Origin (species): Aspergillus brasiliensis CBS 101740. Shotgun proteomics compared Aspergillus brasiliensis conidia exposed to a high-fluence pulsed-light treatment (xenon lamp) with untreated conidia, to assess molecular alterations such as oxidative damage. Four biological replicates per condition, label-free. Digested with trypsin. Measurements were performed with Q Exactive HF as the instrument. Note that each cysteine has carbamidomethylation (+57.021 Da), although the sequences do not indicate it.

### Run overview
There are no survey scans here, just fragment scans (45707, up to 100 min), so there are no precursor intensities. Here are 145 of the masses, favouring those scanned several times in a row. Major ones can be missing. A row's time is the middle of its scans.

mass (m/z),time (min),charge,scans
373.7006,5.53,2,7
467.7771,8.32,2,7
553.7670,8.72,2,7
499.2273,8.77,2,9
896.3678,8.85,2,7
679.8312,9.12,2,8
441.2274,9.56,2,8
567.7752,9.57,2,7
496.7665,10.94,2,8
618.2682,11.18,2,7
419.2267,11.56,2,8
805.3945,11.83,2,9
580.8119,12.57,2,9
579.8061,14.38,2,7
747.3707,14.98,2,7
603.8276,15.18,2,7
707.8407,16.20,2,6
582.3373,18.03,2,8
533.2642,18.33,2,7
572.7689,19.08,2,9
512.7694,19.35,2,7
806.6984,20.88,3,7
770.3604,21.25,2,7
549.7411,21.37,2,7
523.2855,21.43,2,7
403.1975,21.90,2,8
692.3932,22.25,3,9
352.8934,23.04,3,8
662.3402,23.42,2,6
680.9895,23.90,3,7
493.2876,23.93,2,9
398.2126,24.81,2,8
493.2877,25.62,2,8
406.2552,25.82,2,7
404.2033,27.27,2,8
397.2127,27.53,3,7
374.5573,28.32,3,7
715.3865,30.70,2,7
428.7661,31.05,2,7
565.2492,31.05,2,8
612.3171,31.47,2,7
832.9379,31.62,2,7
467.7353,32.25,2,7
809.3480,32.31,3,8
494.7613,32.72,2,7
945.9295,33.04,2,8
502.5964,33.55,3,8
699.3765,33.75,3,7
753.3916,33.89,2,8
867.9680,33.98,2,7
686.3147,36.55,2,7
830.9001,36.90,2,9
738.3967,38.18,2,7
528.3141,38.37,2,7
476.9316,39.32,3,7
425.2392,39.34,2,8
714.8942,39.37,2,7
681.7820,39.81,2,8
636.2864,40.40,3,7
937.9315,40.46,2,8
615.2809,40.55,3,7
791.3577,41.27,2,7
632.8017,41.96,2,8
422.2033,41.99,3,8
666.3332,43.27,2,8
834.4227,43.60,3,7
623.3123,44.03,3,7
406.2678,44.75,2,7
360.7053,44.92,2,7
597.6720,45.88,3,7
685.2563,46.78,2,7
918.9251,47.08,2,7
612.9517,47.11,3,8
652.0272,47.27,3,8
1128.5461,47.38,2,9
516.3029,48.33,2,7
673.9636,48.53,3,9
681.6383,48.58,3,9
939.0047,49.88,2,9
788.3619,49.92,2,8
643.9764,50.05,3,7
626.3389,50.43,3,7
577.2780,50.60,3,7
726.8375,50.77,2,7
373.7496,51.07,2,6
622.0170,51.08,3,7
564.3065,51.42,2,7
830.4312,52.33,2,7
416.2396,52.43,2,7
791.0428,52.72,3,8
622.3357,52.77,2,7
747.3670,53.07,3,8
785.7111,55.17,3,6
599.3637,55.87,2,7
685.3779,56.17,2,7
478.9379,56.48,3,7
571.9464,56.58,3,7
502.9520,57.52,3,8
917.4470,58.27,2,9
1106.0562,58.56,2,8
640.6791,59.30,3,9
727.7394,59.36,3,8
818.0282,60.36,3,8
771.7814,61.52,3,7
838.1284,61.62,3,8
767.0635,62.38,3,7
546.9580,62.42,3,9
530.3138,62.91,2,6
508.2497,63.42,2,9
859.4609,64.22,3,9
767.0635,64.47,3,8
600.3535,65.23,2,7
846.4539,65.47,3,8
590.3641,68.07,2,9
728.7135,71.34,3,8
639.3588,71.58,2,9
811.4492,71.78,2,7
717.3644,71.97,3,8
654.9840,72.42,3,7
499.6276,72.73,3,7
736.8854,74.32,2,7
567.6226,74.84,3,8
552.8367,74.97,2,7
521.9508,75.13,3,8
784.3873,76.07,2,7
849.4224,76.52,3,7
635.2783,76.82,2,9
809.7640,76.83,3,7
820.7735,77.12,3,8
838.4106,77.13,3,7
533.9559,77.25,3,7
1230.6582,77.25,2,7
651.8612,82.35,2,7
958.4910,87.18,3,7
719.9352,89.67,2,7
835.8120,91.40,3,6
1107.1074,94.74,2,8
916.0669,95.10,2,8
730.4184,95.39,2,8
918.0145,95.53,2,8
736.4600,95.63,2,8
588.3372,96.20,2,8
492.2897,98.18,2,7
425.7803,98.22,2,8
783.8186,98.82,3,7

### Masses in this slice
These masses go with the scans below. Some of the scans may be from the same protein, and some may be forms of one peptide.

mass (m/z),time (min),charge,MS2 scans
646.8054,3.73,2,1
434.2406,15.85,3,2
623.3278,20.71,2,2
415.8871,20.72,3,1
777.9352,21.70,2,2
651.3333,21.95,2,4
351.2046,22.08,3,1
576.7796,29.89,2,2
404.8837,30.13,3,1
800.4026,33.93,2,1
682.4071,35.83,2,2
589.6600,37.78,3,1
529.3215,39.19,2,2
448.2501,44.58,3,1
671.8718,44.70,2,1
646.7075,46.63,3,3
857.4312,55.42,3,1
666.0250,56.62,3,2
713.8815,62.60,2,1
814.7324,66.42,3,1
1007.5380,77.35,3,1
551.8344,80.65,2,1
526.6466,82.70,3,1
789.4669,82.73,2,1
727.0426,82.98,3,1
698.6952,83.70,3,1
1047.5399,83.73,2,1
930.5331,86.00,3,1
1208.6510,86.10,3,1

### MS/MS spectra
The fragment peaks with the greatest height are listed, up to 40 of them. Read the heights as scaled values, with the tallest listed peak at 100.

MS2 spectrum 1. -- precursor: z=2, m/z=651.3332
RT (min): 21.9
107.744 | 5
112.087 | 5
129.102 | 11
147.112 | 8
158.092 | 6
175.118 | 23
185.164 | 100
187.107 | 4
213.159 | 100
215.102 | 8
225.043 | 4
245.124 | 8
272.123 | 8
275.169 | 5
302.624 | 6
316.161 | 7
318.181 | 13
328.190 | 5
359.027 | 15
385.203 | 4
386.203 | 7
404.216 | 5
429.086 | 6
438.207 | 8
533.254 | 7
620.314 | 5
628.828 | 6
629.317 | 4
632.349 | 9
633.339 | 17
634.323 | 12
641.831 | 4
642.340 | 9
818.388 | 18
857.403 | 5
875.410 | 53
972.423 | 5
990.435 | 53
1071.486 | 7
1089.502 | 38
Explained peaks: 147.112 = y(1)+ +K; 275.169 = y(2)+ +Q; 404.216 = y(3)+ +E; 533.254 = y(4)+ +E; 818.388 = y(7)+ +PST; 875.410 = y(8)+ +G; 438.207 = y(8)++; 990.435 = y(9)+ +D; 1089.502 = y(10)+ +V; 213.159 = b(2)+ +VL; 129.102 = y(1)-H2O+; 386.203 = y(3)-H2O+; 857.403 = y(8)-H2O+; 972.423 = y(9)-H2O+; 1071.486 = y(10)-H2O+; 185.164 = a(2)+; 187.107 = internal-VD-CO; 215.102 = internal-VD; 272.123 = internal-VDG
Suggested sequence: VLVDGPSTEEQK
Estimated confidence: 0.99
Could also be: n/a

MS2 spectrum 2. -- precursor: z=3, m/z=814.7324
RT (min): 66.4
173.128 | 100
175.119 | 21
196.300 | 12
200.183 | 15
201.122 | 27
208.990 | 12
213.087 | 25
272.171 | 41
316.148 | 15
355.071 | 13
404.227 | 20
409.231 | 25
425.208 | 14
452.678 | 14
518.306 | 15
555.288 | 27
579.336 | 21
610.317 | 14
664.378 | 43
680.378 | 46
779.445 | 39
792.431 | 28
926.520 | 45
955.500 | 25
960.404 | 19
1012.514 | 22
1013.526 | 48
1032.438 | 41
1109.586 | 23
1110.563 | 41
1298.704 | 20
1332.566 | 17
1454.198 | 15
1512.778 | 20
Explained peaks: 175.119 = y(1)+ +R; 272.171 = y(2)+ +P; 409.231 = y(3)+ +H; 579.336 = y(5)+ +GI; 680.378 = y(6)+ +T; 779.445 = y(7)+ +V; 926.520 = y(8)+ +F; 1512.778 = y(14)+; 201.122 = b(2)+ +SI; 316.148 = b(3)+ +D; 173.128 = a(2)+
Suggested sequence: SIDDEEGALNTGSNLFVTGIHPR
Estimated confidence: 0.90
Could also be: n/a

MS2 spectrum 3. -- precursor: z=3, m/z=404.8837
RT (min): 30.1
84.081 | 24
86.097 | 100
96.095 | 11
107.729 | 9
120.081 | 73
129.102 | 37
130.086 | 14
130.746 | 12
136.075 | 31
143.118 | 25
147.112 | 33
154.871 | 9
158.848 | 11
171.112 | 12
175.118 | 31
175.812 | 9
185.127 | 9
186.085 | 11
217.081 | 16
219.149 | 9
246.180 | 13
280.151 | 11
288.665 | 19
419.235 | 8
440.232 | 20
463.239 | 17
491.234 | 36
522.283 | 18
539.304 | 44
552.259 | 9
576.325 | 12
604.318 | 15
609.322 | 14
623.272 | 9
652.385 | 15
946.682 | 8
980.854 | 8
Explained peaks: 147.112 = y(1)+ +K; 246.180 = y(2)+ +V; 609.322 = y(5)+ +SEF; 491.234 = b(4)+; 604.318 = b(5)+ +L; 129.102 = y(1)-H2O+; 130.086 = y(1)-NH3+; 463.239 = a(4)+; 576.325 = a(5)+; 217.081 = internal-SE; 84.081 = immonium K-NH3; 86.097 = immonium L/I; 120.081 = immonium F; 136.075 = immonium Y
Suggested sequence: YRGNLSEFVK
Estimated confidence: 0.99
Could also be: n/a

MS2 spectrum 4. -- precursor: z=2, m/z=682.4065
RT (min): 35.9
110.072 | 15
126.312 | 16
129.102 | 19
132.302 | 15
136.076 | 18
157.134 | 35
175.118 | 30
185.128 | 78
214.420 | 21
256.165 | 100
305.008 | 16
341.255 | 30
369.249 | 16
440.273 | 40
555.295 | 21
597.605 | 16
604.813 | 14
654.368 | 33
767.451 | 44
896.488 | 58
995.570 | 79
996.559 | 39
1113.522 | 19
Explained peaks: 175.118 = y(1)+ +R; 440.273 = y(3)+ +HK; 555.295 = y(4)+ +D; 654.368 = y(5)+ +V; 767.451 = y(6)+ +I; 896.488 = y(7)+ +E; 995.570 = y(8)+ +V; 185.128 = b(2)+ +LA; 256.165 = b(3)+ +A; 369.249 = b(4)+ +I; 157.134 = a(2)+; 341.255 = a(4)+; 110.072 = immonium H
Suggested sequence: LAAIVEIVDHKR
Estimated confidence: 0.99
Could also be: n/a

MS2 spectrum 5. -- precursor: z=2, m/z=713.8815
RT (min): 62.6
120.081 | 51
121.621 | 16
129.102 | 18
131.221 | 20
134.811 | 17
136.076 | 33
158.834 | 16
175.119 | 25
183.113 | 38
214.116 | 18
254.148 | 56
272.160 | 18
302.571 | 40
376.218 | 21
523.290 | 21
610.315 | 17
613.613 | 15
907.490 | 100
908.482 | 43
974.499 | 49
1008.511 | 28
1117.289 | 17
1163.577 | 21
Explained peaks: 376.218 = y(3)+ +TQK; 523.290 = y(4)+ +F; 610.315 = y(5)+ +S; 907.490 = y(8)+ +PSL; 272.160 = b(3)+ +LSA; 129.102 = y(1)-H2O+; 183.113 = b(2)-H2O+; 254.148 = b(3)-H2O+; 120.081 = immonium F
Suggested sequence: LSAFTPSLSFTQK
Estimated confidence: 0.90
Could also be: n/a

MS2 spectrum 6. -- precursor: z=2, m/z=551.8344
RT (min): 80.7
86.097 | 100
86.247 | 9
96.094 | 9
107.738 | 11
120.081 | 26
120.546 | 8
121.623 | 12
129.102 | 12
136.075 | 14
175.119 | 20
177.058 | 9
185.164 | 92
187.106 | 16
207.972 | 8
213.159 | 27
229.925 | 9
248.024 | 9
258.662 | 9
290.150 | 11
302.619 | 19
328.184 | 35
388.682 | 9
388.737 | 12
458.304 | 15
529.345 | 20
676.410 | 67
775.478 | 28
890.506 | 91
Explained peaks: 175.119 = y(1)+ +R; 458.304 = y(4)+ +ALV; 529.345 = y(5)+ +A; 676.410 = y(6)+ +F; 775.478 = y(7)+ +V; 890.506 = y(8)+ +D; 213.159 = b(2)+ +LV; 328.184 = b(3)+ +D; 185.164 = a(2)+; 290.150 = internal-FAA; 86.097 = immonium L/I; 120.081 = immonium F
Suggested sequence: LVDVFAALVR
Estimated confidence: 0.99
Could also be: n/a

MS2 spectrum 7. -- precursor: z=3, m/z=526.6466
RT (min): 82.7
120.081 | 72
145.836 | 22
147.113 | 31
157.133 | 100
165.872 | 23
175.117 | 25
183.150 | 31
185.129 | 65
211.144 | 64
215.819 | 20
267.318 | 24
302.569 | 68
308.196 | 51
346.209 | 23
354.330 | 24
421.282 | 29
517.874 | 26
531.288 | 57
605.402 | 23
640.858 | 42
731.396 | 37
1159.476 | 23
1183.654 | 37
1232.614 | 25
Explained peaks: 147.113 = y(1)+ +K; 346.209 = y(3)+ +AQ; 531.288 = y(5)+ +AN; 731.396 = y(7)+ +SL; 1183.654 = y(11)+; 640.858 = y(12)++ +P; 185.129 = b(2)+ +AI; 605.402 = b(6)+; 157.133 = a(2)+; 183.150 = internal-LP-CO; 211.144 = internal-LP; 308.196 = internal-LPP; 421.282 = internal-ILPP
Suggested sequence: AILPPILESLANAQK
Estimated confidence: 0.99
Could also be: n/a

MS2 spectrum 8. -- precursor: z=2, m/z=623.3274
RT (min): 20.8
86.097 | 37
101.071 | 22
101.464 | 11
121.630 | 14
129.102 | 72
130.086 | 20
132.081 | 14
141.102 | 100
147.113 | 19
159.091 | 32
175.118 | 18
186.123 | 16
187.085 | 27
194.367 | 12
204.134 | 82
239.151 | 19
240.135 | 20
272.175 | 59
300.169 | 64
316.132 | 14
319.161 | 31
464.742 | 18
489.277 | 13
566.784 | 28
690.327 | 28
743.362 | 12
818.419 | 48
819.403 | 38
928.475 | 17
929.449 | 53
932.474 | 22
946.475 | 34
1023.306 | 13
Explained peaks: 147.113 = y(1)+ +K; 204.134 = y(2)+ +G; 319.161 = y(3)+ +D; 690.327 = y(6)+ +EEI; 818.419 = y(7)+ +K; 946.475 = y(8)+ +Q; 566.784 = y(9)++ +W; 300.169 = b(2)+ +LW; 129.102 = y(1)-H2O+; 130.086 = y(1)-NH3+; 186.123 = y(2)-H2O+; 928.475 = y(8)-H2O+; 929.449 = y(8)-NH3+; 464.742 = y(8)-H2O++; 272.175 = a(2)+; 86.097 = immonium L/I; 101.071 = immonium Q; 159.091 = immonium W
Suggested sequence: LWQKEEIDGK
Estimated confidence: 0.99
Could also be: n/a

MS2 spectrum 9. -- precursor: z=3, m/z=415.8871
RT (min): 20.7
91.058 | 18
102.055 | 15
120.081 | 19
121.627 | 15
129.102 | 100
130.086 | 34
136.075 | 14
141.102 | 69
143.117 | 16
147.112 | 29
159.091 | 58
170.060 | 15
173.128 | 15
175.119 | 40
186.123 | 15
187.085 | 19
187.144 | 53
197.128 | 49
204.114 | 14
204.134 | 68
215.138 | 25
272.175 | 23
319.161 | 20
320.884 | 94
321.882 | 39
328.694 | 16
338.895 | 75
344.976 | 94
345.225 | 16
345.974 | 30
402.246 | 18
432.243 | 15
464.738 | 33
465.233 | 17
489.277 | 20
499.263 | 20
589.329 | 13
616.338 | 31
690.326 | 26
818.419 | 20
The same neutral mass as scan 8, at another charge and at about the same time. Shared peaks include scan 8's y(1)+, y(2)+, y(3)+, y(6)+ and y(7)+.
Explained peaks: 147.112 = y(1)+ +K; 204.134 = y(2)+ +G; 319.161 = y(3)+ +D; 432.243 = y(4)+ +I; 690.326 = y(6)+ +EE; 818.419 = y(7)+ +K; 129.102 = y(1)-H2O+; 130.086 = y(1)-NH3+; 186.123 = y(2)-H2O+; 464.738 = y(8)-H2O++; 465.233 = y(8)-NH3++; 272.175 = a(2)+; 102.055 = immonium E; 159.091 = immonium W
Suggested sequence: LWQKEEIDGK
Estimated confidence: 0.98
Could also be: n/a

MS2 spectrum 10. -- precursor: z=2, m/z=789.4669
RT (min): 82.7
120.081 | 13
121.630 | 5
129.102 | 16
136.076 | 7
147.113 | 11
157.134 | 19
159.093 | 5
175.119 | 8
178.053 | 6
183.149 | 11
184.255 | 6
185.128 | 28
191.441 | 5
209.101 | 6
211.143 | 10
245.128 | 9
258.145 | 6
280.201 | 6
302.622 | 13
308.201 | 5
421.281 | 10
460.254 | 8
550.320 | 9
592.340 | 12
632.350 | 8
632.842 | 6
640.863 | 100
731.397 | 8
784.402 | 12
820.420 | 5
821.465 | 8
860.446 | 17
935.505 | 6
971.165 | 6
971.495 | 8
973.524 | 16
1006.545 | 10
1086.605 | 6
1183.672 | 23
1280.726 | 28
Same neutral mass as scan 7, at another charge and at about the same time. The peaks in common include that scan's b(2)+, y(1)+, y(7)+, y(11)+ and y(12)++.
Explained peaks: 147.113 = y(1)+ +K; 460.254 = y(4)+ +NAQ; 731.397 = y(7)+ +SLA; 860.446 = y(8)+ +E; 973.524 = y(9)+ +L; 1086.605 = y(10)+ +I; 1183.672 = y(11)+ +P; 592.340 = y(11)++; 1280.726 = y(12)+ +P; 640.863 = y(12)++; 185.128 = b(2)+ +AI; 129.102 = y(1)-H2O+; 258.145 = y(2)-NH3+; 632.350 = y(12)-NH3++; 280.201 = b(3)-H2O+; 157.134 = a(2)+; 183.149 = internal-LP-CO; 211.143 = internal-LP; 421.281 = internal-ILPP; 550.320 = internal-PPILE
Suggested sequence: AILPPILESLANAQK
Estimated confidence: 0.99
Could also be: n/a

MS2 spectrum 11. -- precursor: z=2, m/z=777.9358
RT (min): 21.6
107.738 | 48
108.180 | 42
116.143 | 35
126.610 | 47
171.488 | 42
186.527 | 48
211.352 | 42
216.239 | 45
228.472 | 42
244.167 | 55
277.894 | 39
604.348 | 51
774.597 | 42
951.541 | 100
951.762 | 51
Explained peaks: 244.167 = y(2)+ +PK; 604.348 = y(5)+ +FVN; 951.541 = y(8)+ +PHI
Suggested sequence: AFQKQPHIFVNPK at M+1
Estimated confidence: 0.70
Could also be: n/a

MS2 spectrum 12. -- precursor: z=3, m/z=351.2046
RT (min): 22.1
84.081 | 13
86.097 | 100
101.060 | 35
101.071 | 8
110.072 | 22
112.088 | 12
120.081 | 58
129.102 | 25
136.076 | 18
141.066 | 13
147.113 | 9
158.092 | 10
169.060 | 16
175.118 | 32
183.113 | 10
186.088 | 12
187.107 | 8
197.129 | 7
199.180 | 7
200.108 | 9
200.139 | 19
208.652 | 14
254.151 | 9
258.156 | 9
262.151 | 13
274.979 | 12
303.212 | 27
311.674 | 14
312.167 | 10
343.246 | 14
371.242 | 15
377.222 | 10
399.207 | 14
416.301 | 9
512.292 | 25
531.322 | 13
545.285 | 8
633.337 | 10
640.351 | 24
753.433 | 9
Explained peaks: 175.118 = y(1)+ +R; 262.151 = y(2)+ +S; 399.207 = y(3)+ +H; 200.108 = y(3)++; 512.292 = y(4)+ +I; 640.351 = y(5)+ +Q; 753.433 = y(6)+ +L; 377.222 = y(6)++; 186.088 = b(2)+ +AN; 311.674 = y(5)-H2O++; 312.167 = y(5)-NH3++; 169.060 = b(2)-NH3+; 158.092 = a(2)+; 86.097 = immonium L/I; 101.071 = immonium Q; 110.072 = immonium H; 112.088 = immonium R-NH3
Suggested sequence: ANILQIHSR
Estimated confidence: 0.99
Could also be: n/a

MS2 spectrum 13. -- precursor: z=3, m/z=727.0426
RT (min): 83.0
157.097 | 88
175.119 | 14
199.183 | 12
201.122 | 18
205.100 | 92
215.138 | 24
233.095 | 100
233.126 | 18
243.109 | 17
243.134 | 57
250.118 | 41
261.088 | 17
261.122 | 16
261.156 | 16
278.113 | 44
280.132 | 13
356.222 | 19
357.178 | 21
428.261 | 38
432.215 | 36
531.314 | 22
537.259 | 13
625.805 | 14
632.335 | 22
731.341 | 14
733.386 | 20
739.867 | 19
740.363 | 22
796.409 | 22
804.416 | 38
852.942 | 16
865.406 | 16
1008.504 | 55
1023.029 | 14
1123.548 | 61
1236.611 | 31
Explained peaks: 733.386 = y(6)+; 804.416 = y(7)+ +A; 1008.504 = y(9)+ +GF; 1123.548 = y(10)+ +D; 1236.611 = y(11)+ +L; 739.867 = y(13)++ +NQ; 796.409 = y(14)++ +L; 852.942 = y(15)++ +L; 233.095 = b(2)+ +TM; 731.341 = y(13)-NH3++; 205.100 = a(2)+; 215.138 = internal-LE-CO; 243.109 = internal-NQ; 243.134 = internal-LE; 357.178 = internal-QLD; 740.363 = y(13)++ 13C
Suggested sequence: TMLELLNQLDGFASDDRIK
Estimated confidence: 0.99
Could also be: n/a

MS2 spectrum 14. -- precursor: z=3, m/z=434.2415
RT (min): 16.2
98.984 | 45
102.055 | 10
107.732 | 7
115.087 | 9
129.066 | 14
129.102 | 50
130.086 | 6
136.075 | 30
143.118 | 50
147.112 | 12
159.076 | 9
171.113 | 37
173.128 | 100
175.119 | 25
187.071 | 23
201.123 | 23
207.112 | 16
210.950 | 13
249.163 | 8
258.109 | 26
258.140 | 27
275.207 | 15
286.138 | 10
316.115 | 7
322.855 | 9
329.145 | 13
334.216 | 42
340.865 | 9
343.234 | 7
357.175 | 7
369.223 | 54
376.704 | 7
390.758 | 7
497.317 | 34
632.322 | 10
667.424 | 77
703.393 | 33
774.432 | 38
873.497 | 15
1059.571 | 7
Explained peaks: 147.112 = y(1)+ +K; 275.207 = y(2)+ +K; 703.393 = y(6)+; 774.432 = y(7)+ +A; 873.497 = y(8)+ +V; 1059.571 = y(10)+ +GE; 171.113 = b(2)+ +VA; 129.102 = y(1)-H2O+; 130.086 = y(1)-NH3+; 143.118 = a(2)+; 258.109 = internal-AGE; 286.138 = internal-GEV; 316.115 = internal-GEE; 329.145 = internal-AAGE; 357.175 = internal-AGEV; 102.055 = immonium E
Suggested sequence: VAAGEVAGEEIKK
Estimated confidence: 0.99
Could also be: n/a

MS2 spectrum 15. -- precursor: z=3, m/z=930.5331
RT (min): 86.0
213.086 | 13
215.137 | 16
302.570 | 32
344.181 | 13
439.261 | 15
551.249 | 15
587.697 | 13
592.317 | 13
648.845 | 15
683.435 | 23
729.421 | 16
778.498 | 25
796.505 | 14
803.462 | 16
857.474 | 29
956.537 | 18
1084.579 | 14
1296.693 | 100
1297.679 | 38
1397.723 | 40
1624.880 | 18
Explained peaks: 729.421 = y(6)+; 857.474 = y(7)+ +Q; 956.537 = y(8)+ +V; 1296.693 = y(11)+ +PDQ; 648.845 = y(11)++; 1397.723 = y(12)+ +T; 1624.880 = y(15)+ +GGI; 683.435 = b(6)+; 796.505 = b(7)+ +L; 439.261 = b(4)-H2O+; 778.498 = b(7)-H2O+; 213.086 = internal-PD; 215.137 = internal-TL; 344.181 = internal-LET
Suggested sequence: ILETLLLLQQGGITPDQVQLAQELR
Estimated confidence: 0.90
Could also be: n/a

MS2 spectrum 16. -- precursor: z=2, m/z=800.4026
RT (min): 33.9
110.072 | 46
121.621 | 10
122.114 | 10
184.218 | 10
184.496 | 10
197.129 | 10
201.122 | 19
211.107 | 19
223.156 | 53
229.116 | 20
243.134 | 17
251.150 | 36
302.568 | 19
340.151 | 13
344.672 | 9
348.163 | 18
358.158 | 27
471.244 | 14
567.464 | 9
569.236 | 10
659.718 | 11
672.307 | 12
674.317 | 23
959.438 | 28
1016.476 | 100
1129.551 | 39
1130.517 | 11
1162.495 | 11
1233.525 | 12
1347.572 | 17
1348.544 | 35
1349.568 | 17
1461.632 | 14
Explained peaks: 674.317 = y(6)+; 959.438 = y(9)+ +GEV; 1016.476 = y(10)+ +G; 1129.551 = y(11)+ +L; 229.116 = b(2)+ +EV; 358.158 = b(3)+ +E; 471.244 = b(4)+ +L; 211.107 = b(2)-H2O+; 340.151 = b(3)-H2O+; 201.122 = a(2)+; 243.134 = internal-EL; 110.072 = immonium H
Suggested sequence: EVELLGGEVSSTHSR
Estimated confidence: 0.90
Could also be: n/a

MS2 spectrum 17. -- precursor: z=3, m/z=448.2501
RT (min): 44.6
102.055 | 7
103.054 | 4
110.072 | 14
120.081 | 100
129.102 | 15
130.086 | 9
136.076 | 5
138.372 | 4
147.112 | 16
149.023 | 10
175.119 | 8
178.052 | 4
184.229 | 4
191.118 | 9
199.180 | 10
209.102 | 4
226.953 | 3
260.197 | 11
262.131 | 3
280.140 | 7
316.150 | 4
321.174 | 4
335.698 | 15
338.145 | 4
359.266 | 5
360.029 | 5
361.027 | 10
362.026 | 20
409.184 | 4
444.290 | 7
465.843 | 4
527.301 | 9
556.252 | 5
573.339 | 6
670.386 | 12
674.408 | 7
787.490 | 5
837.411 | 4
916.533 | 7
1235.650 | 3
Explained peaks: 147.112 = y(1)+ +K; 260.197 = y(2)+ +L; 359.266 = y(3)+ +V; 674.408 = y(6)+ +SEV; 787.490 = y(7)+ +L; 916.533 = y(8)+ +E; 527.301 = y(9)++ +H; 556.252 = b(5)+; 129.102 = y(1)-H2O+; 130.086 = y(1)-NH3+; 191.118 = a(2)+; 209.102 = internal-AH; 280.140 = internal-AAH; 316.150 = internal-SEV; 338.145 = internal-AHE; 409.184 = internal-AAHE; 102.055 = immonium E; 110.072 = immonium H; 120.081 = immonium F
Suggested sequence: FAAHELSEVVLK
Estimated confidence: 0.99
Could also be: n/a

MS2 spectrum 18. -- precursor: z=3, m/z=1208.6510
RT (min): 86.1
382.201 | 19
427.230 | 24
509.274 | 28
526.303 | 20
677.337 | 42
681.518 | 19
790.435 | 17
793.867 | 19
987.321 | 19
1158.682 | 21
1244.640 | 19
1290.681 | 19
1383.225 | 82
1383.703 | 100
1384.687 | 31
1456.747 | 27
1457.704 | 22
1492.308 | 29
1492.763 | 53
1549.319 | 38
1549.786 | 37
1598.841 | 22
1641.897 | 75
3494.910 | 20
Explained peaks: 677.337 = y(7)+; 790.435 = y(8)+ +L; 1158.682 = y(12)+; 1641.897 = y(17)+; 1383.225 = y(29)++; 1456.747 = y(30)++ +F; 427.230 = b(5)+; 526.303 = b(6)+ +V; 509.274 = b(6)-NH3+
Suggested sequence: AGNALVIAFPGSGAFGTSAYKPEASVLAALLGGESSIK at M+2
Estimated confidence: 0.60
Could also be: n/a

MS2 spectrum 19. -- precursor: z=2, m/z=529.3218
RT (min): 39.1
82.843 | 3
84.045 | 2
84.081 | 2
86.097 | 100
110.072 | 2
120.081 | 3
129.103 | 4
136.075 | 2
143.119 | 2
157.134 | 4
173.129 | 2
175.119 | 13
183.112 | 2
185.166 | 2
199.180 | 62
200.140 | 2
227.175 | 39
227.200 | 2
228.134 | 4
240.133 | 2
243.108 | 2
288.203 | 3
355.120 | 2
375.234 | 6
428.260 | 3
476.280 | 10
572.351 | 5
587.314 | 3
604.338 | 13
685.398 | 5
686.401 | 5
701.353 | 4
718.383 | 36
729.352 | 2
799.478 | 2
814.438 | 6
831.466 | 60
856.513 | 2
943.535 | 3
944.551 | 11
Explained peaks: 175.119 = y(1)+ +R; 288.203 = y(2)+ +L; 375.234 = y(3)+ +S; 476.280 = y(4)+ +T; 604.338 = y(5)+ +Q; 718.383 = y(6)+ +N; 831.466 = y(7)+ +L; 944.551 = y(8)+ +L; 227.175 = b(2)+ +IL; 587.314 = y(5)-NH3+; 701.353 = y(6)-NH3+; 814.438 = y(7)-NH3+; 199.180 = a(2)+; 200.140 = internal-LN-CO; 228.134 = internal-LN; 243.108 = internal-NQ; 84.045 = immonium Q-NH3; 86.097 = immonium L/I
Suggested sequence: ILLNQTSLR
Estimated confidence: 0.99
Could also be: n/a

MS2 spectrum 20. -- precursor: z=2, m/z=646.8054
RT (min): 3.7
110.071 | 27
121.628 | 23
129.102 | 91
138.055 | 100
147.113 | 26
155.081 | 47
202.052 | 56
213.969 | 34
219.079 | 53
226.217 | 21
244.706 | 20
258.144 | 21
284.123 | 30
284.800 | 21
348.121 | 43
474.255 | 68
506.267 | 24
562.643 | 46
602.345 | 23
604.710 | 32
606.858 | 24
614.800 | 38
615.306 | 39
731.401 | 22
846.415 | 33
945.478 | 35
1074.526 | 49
Explained peaks: 147.113 = y(1)+ +K; 474.255 = y(4)+ +PTE; 602.345 = y(5)+ +K; 731.401 = y(6)+ +E; 846.415 = y(7)+ +D; 945.478 = y(8)+ +V; 1074.526 = y(9)+ +E; 219.079 = b(2)+ +AM[+15.9949]; 348.121 = b(3)+ +E; 129.102 = y(1)-H2O+; 258.144 = y(2)-H2O+; 155.081 = b(2)-CH4SO+; 284.123 = b(3)-CH4SO+; 614.800 = p-CH4SO++; 615.306 = p-CH4SO++ 13C
Suggested sequence: AM[+15.9949]EVDEKPTEK
Estimated confidence: 0.99
Could also be: n/a

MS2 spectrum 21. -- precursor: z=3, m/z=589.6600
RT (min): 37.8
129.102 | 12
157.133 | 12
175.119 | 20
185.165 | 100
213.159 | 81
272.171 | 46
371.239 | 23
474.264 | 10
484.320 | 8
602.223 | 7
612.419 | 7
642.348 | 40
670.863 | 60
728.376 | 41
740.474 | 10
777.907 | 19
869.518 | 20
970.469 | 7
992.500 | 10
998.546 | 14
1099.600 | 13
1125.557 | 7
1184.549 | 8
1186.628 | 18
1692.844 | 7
Relative to scan 1, this peptide measures about 465.31 Da heavier. Shared peaks include scan 1's b(2)+. Moved by the same mass, divided by the ion's charge: that scan's y(1)+ to 612.419 (y(5)+ here), y(2)+ to 740.474 (y(6)+ here), y(3)+ to 869.518 (y(7)+ here), y(4)+ to 998.546 (y(8)+ here), y(8)++ to 670.863 (y(12)++ here).
Explained peaks: 175.119 = y(1)+ +R; 272.171 = y(2)+ +P; 371.239 = y(3)+ +V; 484.320 = y(4)+ +I; 612.419 = y(5)+ +K; 740.474 = y(6)+ +Q; 869.518 = y(7)+ +E; 998.546 = y(8)+ +E; 1099.600 = y(9)+ +T; 1186.628 = y(10)+ +S; 642.348 = y(11)++ +P; 670.863 = y(12)++ +G; 728.376 = y(13)++ +D; 777.907 = y(14)++ +V; 213.159 = b(2)+ +VL; 185.165 = a(2)+
Suggested sequence: VLVDGPSTEEQKIVPR
Estimated confidence: 0.99
Could also be: n/a

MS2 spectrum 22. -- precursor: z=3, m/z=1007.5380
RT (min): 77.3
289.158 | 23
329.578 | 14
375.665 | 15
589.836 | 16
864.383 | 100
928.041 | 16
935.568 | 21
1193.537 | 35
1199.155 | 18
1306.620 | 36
Explained peaks: 289.158 = y(2)+ +NR; 864.383 = y(7)+; 1193.537 = y(10)+ +DTL; 1306.620 = y(11)+ +L
Suggested sequence: LKPGDLIGVNKDSYLVLDTLPAEYDNR at M+2
Estimated confidence: 0.60
Could also be: n/a

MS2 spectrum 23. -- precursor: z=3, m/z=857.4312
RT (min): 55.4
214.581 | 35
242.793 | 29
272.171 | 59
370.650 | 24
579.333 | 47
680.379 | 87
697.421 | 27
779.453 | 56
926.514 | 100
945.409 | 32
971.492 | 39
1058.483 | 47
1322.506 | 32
Compared with scan 2, the neutral mass is about 128.10 Da heavier. Shared peaks include that scan's y(2)+, y(5)+, y(6)+, y(7)+ and y(8)+.
Explained peaks: 272.171 = y(2)+ +PR; 579.333 = y(5)+ +GIH; 680.379 = y(6)+ +T; 779.453 = y(7)+ +V; 926.514 = y(8)+ +F; 945.409 = b(9)+; 1058.483 = b(10)+ +L
Suggested sequence: KSIDDEEGALNTGSNLFVTGIHPR
Estimated confidence: 0.90
Could also be: n/a

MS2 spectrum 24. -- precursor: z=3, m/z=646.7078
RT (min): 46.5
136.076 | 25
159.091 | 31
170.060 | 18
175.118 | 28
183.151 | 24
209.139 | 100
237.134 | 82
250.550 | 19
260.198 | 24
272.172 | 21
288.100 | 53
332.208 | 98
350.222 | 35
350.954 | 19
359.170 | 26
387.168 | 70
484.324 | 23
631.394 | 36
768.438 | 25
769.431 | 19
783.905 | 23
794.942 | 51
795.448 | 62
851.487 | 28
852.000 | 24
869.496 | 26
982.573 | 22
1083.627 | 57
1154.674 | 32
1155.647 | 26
Explained peaks: 175.118 = y(1)+ +R; 272.172 = y(2)+ +P; 484.324 = y(4)+ +VI; 631.394 = y(5)+ +F; 768.438 = y(6)+ +H; 869.496 = y(7)+ +T; 982.573 = y(8)+ +L; 1083.627 = y(9)+ +T; 1154.674 = y(10)+ +A; 794.942 = y(14)++; 851.487 = y(15)++ +L; 237.134 = b(2)+ +HV; 350.222 = b(3)+ +L; 332.208 = b(3)-H2O+; 209.139 = a(2)+; 795.448 = y(14)++ 13C
Suggested sequence: HVLPLSHATLTHFVIPR
Estimated confidence: 0.99
Could also be: n/a

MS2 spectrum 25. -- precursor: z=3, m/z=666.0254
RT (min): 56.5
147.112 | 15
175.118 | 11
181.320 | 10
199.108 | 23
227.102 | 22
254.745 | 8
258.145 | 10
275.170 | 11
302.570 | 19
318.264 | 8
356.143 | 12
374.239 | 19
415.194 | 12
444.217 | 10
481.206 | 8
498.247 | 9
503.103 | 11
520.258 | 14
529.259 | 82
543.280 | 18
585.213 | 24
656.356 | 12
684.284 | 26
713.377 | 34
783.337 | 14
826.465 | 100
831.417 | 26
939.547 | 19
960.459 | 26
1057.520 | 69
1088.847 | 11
Explained peaks: 147.112 = y(1)+ +K; 275.170 = y(2)+ +Q; 374.239 = y(3)+ +V; 831.417 = y(7)+; 960.459 = y(8)+ +E; 1057.520 = y(9)+ +P; 529.259 = y(9)++; 713.377 = b(7)+; 826.465 = b(8)+ +L; 939.547 = b(9)+ +I; 258.145 = y(2)-NH3+; 520.258 = y(9)-H2O++; 199.108 = internal-PE-CO; 227.102 = internal-PE; 356.143 = internal-PEE; 585.213 = internal-PEEND; 684.284 = internal-PEENDV
Suggested sequence: LGLKADDLIPEENDVVQK
Estimated confidence: 0.90
Could also be: n/a

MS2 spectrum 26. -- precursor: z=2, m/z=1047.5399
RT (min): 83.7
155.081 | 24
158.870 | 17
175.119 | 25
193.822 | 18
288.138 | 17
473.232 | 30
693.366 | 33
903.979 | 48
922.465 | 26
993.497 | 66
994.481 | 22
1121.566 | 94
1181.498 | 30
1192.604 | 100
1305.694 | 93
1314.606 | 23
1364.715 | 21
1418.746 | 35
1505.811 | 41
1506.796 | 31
Explained peaks: 175.119 = y(1)+ +R; 693.366 = y(6)+; 922.465 = y(8)+ +TQ; 993.497 = y(9)+ +A; 1121.566 = y(10)+ +Q; 1192.604 = y(11)+ +A; 1305.694 = y(12)+ +L; 1505.811 = y(14)+ +SL; 903.979 = y(17)++ +PGF; 288.138 = b(2)+ +WT; 155.081 = internal-PG
Suggested sequence: WTPGFSLLAQATQGFSQVR
Estimated confidence: 0.99
Could also be: n/a

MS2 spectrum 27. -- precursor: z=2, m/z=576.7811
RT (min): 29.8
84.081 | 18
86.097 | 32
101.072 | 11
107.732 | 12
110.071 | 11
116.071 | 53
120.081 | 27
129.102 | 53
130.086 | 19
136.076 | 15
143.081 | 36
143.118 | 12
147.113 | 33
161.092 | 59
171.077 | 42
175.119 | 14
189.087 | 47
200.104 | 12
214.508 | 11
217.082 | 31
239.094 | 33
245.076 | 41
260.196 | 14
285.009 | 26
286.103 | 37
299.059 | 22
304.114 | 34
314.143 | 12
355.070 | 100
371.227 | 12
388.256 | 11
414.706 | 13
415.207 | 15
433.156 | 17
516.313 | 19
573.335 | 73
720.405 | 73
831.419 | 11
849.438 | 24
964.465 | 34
Explained peaks: 147.113 = y(1)+ +K; 260.196 = y(2)+ +L; 388.256 = y(3)+ +Q; 516.313 = y(5)+ +GA; 573.335 = y(6)+ +G; 720.405 = y(7)+ +F; 849.438 = y(8)+ +E; 964.465 = y(9)+ +D; 189.087 = b(2)+ +ST; 304.114 = b(3)+ +D; 433.156 = b(4)+ +E; 129.102 = y(1)-H2O+; 130.086 = y(1)-NH3+; 371.227 = y(3)-NH3+; 171.077 = b(2)-H2O+; 286.103 = b(3)-H2O+; 161.092 = a(2)+; 200.104 = internal-AQ; 217.082 = internal-TD; 245.076 = internal-DE; 314.143 = internal-GGAQ; 84.081 = immonium K-NH3; 86.097 = immonium L/I; 101.072 = immonium Q; 120.081 = immonium F
Suggested sequence: STDEFGGAQLK
Estimated confidence: 0.99
Could also be: n/a

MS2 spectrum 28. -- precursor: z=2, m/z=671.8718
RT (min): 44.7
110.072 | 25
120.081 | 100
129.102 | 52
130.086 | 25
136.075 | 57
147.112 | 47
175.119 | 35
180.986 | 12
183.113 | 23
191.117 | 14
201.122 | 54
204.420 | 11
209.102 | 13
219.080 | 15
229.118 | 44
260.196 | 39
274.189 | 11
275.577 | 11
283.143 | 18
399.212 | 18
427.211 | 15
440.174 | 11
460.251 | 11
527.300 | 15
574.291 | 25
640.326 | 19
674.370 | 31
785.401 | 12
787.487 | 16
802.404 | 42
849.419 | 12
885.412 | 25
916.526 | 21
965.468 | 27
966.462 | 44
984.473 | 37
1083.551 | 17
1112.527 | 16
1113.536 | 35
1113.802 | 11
Same neutral mass as scan 17, in a different charge state and at about the same time. Recurring here: that scan's y(1)+, y(2)+, y(7)+, y(8)+ and y(9)++.
Explained peaks: 147.112 = y(1)+ +K; 260.196 = y(2)+ +L; 787.487 = y(7)+; 916.526 = y(8)+ +E; 527.300 = y(9)++ +H; 427.211 = b(4)+; 885.412 = b(8)+; 984.473 = b(9)+ +V; 1083.551 = b(10)+ +V; 129.102 = y(1)-H2O+; 130.086 = y(1)-NH3+; 966.462 = b(9)-H2O+; 191.117 = a(2)+; 399.212 = a(4)+; 183.113 = internal-LS-H2O; 201.122 = internal-LS; 209.102 = internal-AH; 110.072 = immonium H; 120.081 = immonium F
Suggested sequence: FAAHELSEVVLK
Estimated confidence: 0.99
Could also be: n/a
Probably mixed in: EVFYEVNGEVR, 2+, precursor 670.83. Ions: 175.119 = y(1)+; 229.118 = b(2)+; 274.189 = y(2)+; 460.251 = y(4)+; 574.291 = y(5)+; 802.404 = y(7)+; 965.468 = y(8)+; 1112.527 = y(9)+

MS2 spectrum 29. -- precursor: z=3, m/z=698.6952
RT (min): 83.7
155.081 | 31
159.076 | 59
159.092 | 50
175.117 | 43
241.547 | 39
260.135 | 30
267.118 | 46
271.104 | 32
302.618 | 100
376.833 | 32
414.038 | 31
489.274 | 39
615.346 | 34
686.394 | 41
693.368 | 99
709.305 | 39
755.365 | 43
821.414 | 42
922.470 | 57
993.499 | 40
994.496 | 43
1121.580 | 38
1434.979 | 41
Same neutral mass as scan 26, in a different charge state and at about the same time. Shared peaks include scan 26's y(1)+, y(6)+, y(8)+, y(9)+ and y(10)+.
Explained peaks: 175.117 = y(1)+ +R; 489.274 = y(4)+ +SQV; 693.368 = y(6)+ +GF; 821.414 = y(7)+ +Q; 922.470 = y(8)+ +T; 993.499 = y(9)+ +A; 1121.580 = y(10)+ +Q; 260.135 = a(2)+; 155.081 = internal-PG; 615.346 = internal-PGFSLL; 159.092 = immonium W; 994.496 = y(9)+ 13C
Suggested sequence: WTPGFSLLAQATQGFSQVR
Estimated confidence: 0.90
Could also be: n/a

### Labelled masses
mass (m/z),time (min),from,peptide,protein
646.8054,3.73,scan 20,AM[+15.9949]EVDEKPTEK,26S proteasome regulatory subunit 6A (A0A1L9UG72)
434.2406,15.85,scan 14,VAAGEVAGEEIKK,"Cytochrome b-c1 complex subunit 2, mitochondrial (A0A1L9UC73)"
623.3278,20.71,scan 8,LWQKEEIDGK,KOW domain-containing protein (A0A1L9UBR2)
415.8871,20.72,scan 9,LWQKEEIDGK,KOW domain-containing protein (A0A1L9UBR2)
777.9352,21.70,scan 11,AFQKQPHIFVNPK at M+1 (uncertain),"Small ribosomal subunit protein uS17 N-terminal domain-containing protein (A0A1L9UML9), if the peptide is right"
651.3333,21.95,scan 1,VLVDGPSTEEQK,KOW domain-containing protein (A0A1L9UBR2)
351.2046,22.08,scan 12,ANILQIHSR,26S proteasome regulatory subunit 6A (A0A1L9UG72)
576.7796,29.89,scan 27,STDEFGGAQLK,26S proteasome regulatory subunit 6A (A0A1L9UG72)
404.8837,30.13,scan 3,YRGNLSEFVK,ABC transporter domain-containing protein (A0A1L9UKX1)
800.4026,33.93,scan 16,EVELLGGEVSSTHSR,"Cytochrome b-c1 complex subunit 2, mitochondrial (A0A1L9UC73)"
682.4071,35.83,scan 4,LAAIVEIVDHKR,KOW domain-containing protein (A0A1L9UBR2)
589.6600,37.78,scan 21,VLVDGPSTEEQKIVPR,KOW domain-containing protein (A0A1L9UBR2)
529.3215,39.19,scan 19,ILLNQTSLR,ABC transporter domain-containing protein (A0A1L9UKX1)
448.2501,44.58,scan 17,FAAHELSEVVLK,"Cytochrome b-c1 complex subunit 2, mitochondrial (A0A1L9UC73)"
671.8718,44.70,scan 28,FAAHELSEVVLK,"Cytochrome b-c1 complex subunit 2, mitochondrial (A0A1L9UC73)"
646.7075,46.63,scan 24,HVLPLSHATLTHFVIPR,KOW domain-containing protein (A0A1L9UBR2)
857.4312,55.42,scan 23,KSIDDEEGALNTGSNLFVTGIHPR,RRM domain-containing protein (A0A1L9UL50)
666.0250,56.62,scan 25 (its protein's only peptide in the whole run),LGLKADDLIPEENDVVQK,Cytochrome b-c1 complex subunit 7 (A0A1L9UI72) (rests on one peptide)
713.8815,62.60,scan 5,LSAFTPSLSFTQK,Non-repetitive nucleoporin (A0A1L9UL06)
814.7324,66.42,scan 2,SIDDEEGALNTGSNLFVTGIHPR,RRM domain-containing protein (A0A1L9UL50)
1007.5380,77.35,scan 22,LKPGDLIGVNKDSYLVLDTLPAEYDNR at M+2 (uncertain),"26S proteasome regulatory subunit 6A (A0A1L9UG72), if the peptide is right"
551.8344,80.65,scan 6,LVDVFAALVR,Non-repetitive nucleoporin (A0A1L9UL06)
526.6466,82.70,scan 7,AILPPILESLANAQK,ABC transporter domain-containing protein (A0A1L9UKX1)
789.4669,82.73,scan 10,AILPPILESLANAQK,ABC transporter domain-containing protein (A0A1L9UKX1)
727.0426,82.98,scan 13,TMLELLNQLDGFASDDRIK,26S proteasome regulatory subunit 6A (A0A1L9UG72)
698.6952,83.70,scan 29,WTPGFSLLAQATQGFSQVR,"Cytochrome b-c1 complex subunit 2, mitochondrial (A0A1L9UC73)"
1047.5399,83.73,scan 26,WTPGFSLLAQATQGFSQVR,"Cytochrome b-c1 complex subunit 2, mitochondrial (A0A1L9UC73)"
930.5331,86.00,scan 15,ILETLLLLQQGGITPDQVQLAQELR,Non-repetitive nucleoporin (A0A1L9UL06)
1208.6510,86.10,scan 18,AGNALVIAFPGSGAFGTSAYKPEASVLAALLGGESSIK at M+2 (uncertain),"Cytochrome b-c1 complex subunit 2, mitochondrial (A0A1L9UC73), if the peptide is right"

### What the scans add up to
- Scans 1, 4, 8, 9, 21 and 24: 5 peptides of KOW domain-containing protein (ASPBRDRAFT_77378, A0A1L9UBR2). These scans cover residues 69-113 and 126-135 of its 187 residues.
- Scans 2 and 23: 2 peptides of RRM domain-containing protein (ASPBRDRAFT_42099, A0A1L9UL50). These scans cover residues 47-70 of its 297 residues.
- Scans 3, 7, 10 and 19: 3 peptides of ABC transporter domain-containing protein (ASPBRDRAFT_29354, A0A1L9UKX1). These scans cover residues 145-159, 462-470 and 644-653 of its 1064 residues.
- Scans 5, 6 and 15: 3 peptides of Non-repetitive nucleoporin (ASPBRDRAFT_29283, A0A1L9UL06). These scans cover residues 289-301, 573-582 and 1330-1354 of its 1362 residues.
- Scans 12, 13, 20 and 27: 4 peptides of 26S proteasome regulatory subunit 6A (ASPBRDRAFT_44893, A0A1L9UG72). These scans cover residues 198-208, 333-351, 387-395 and 411-421 of its 464 residues. Scan 22 may belong here too.
- Scans 14, 16, 17, 26, 28 and 29: 4 peptides of Cytochrome b-c1 complex subunit 2, mitochondrial (ASPBRDRAFT_56991, A0A1L9UC73). These scans cover residues 102-116, 146-157, 306-324 and 363-375 of its 459 residues. Scan 18 may belong here too.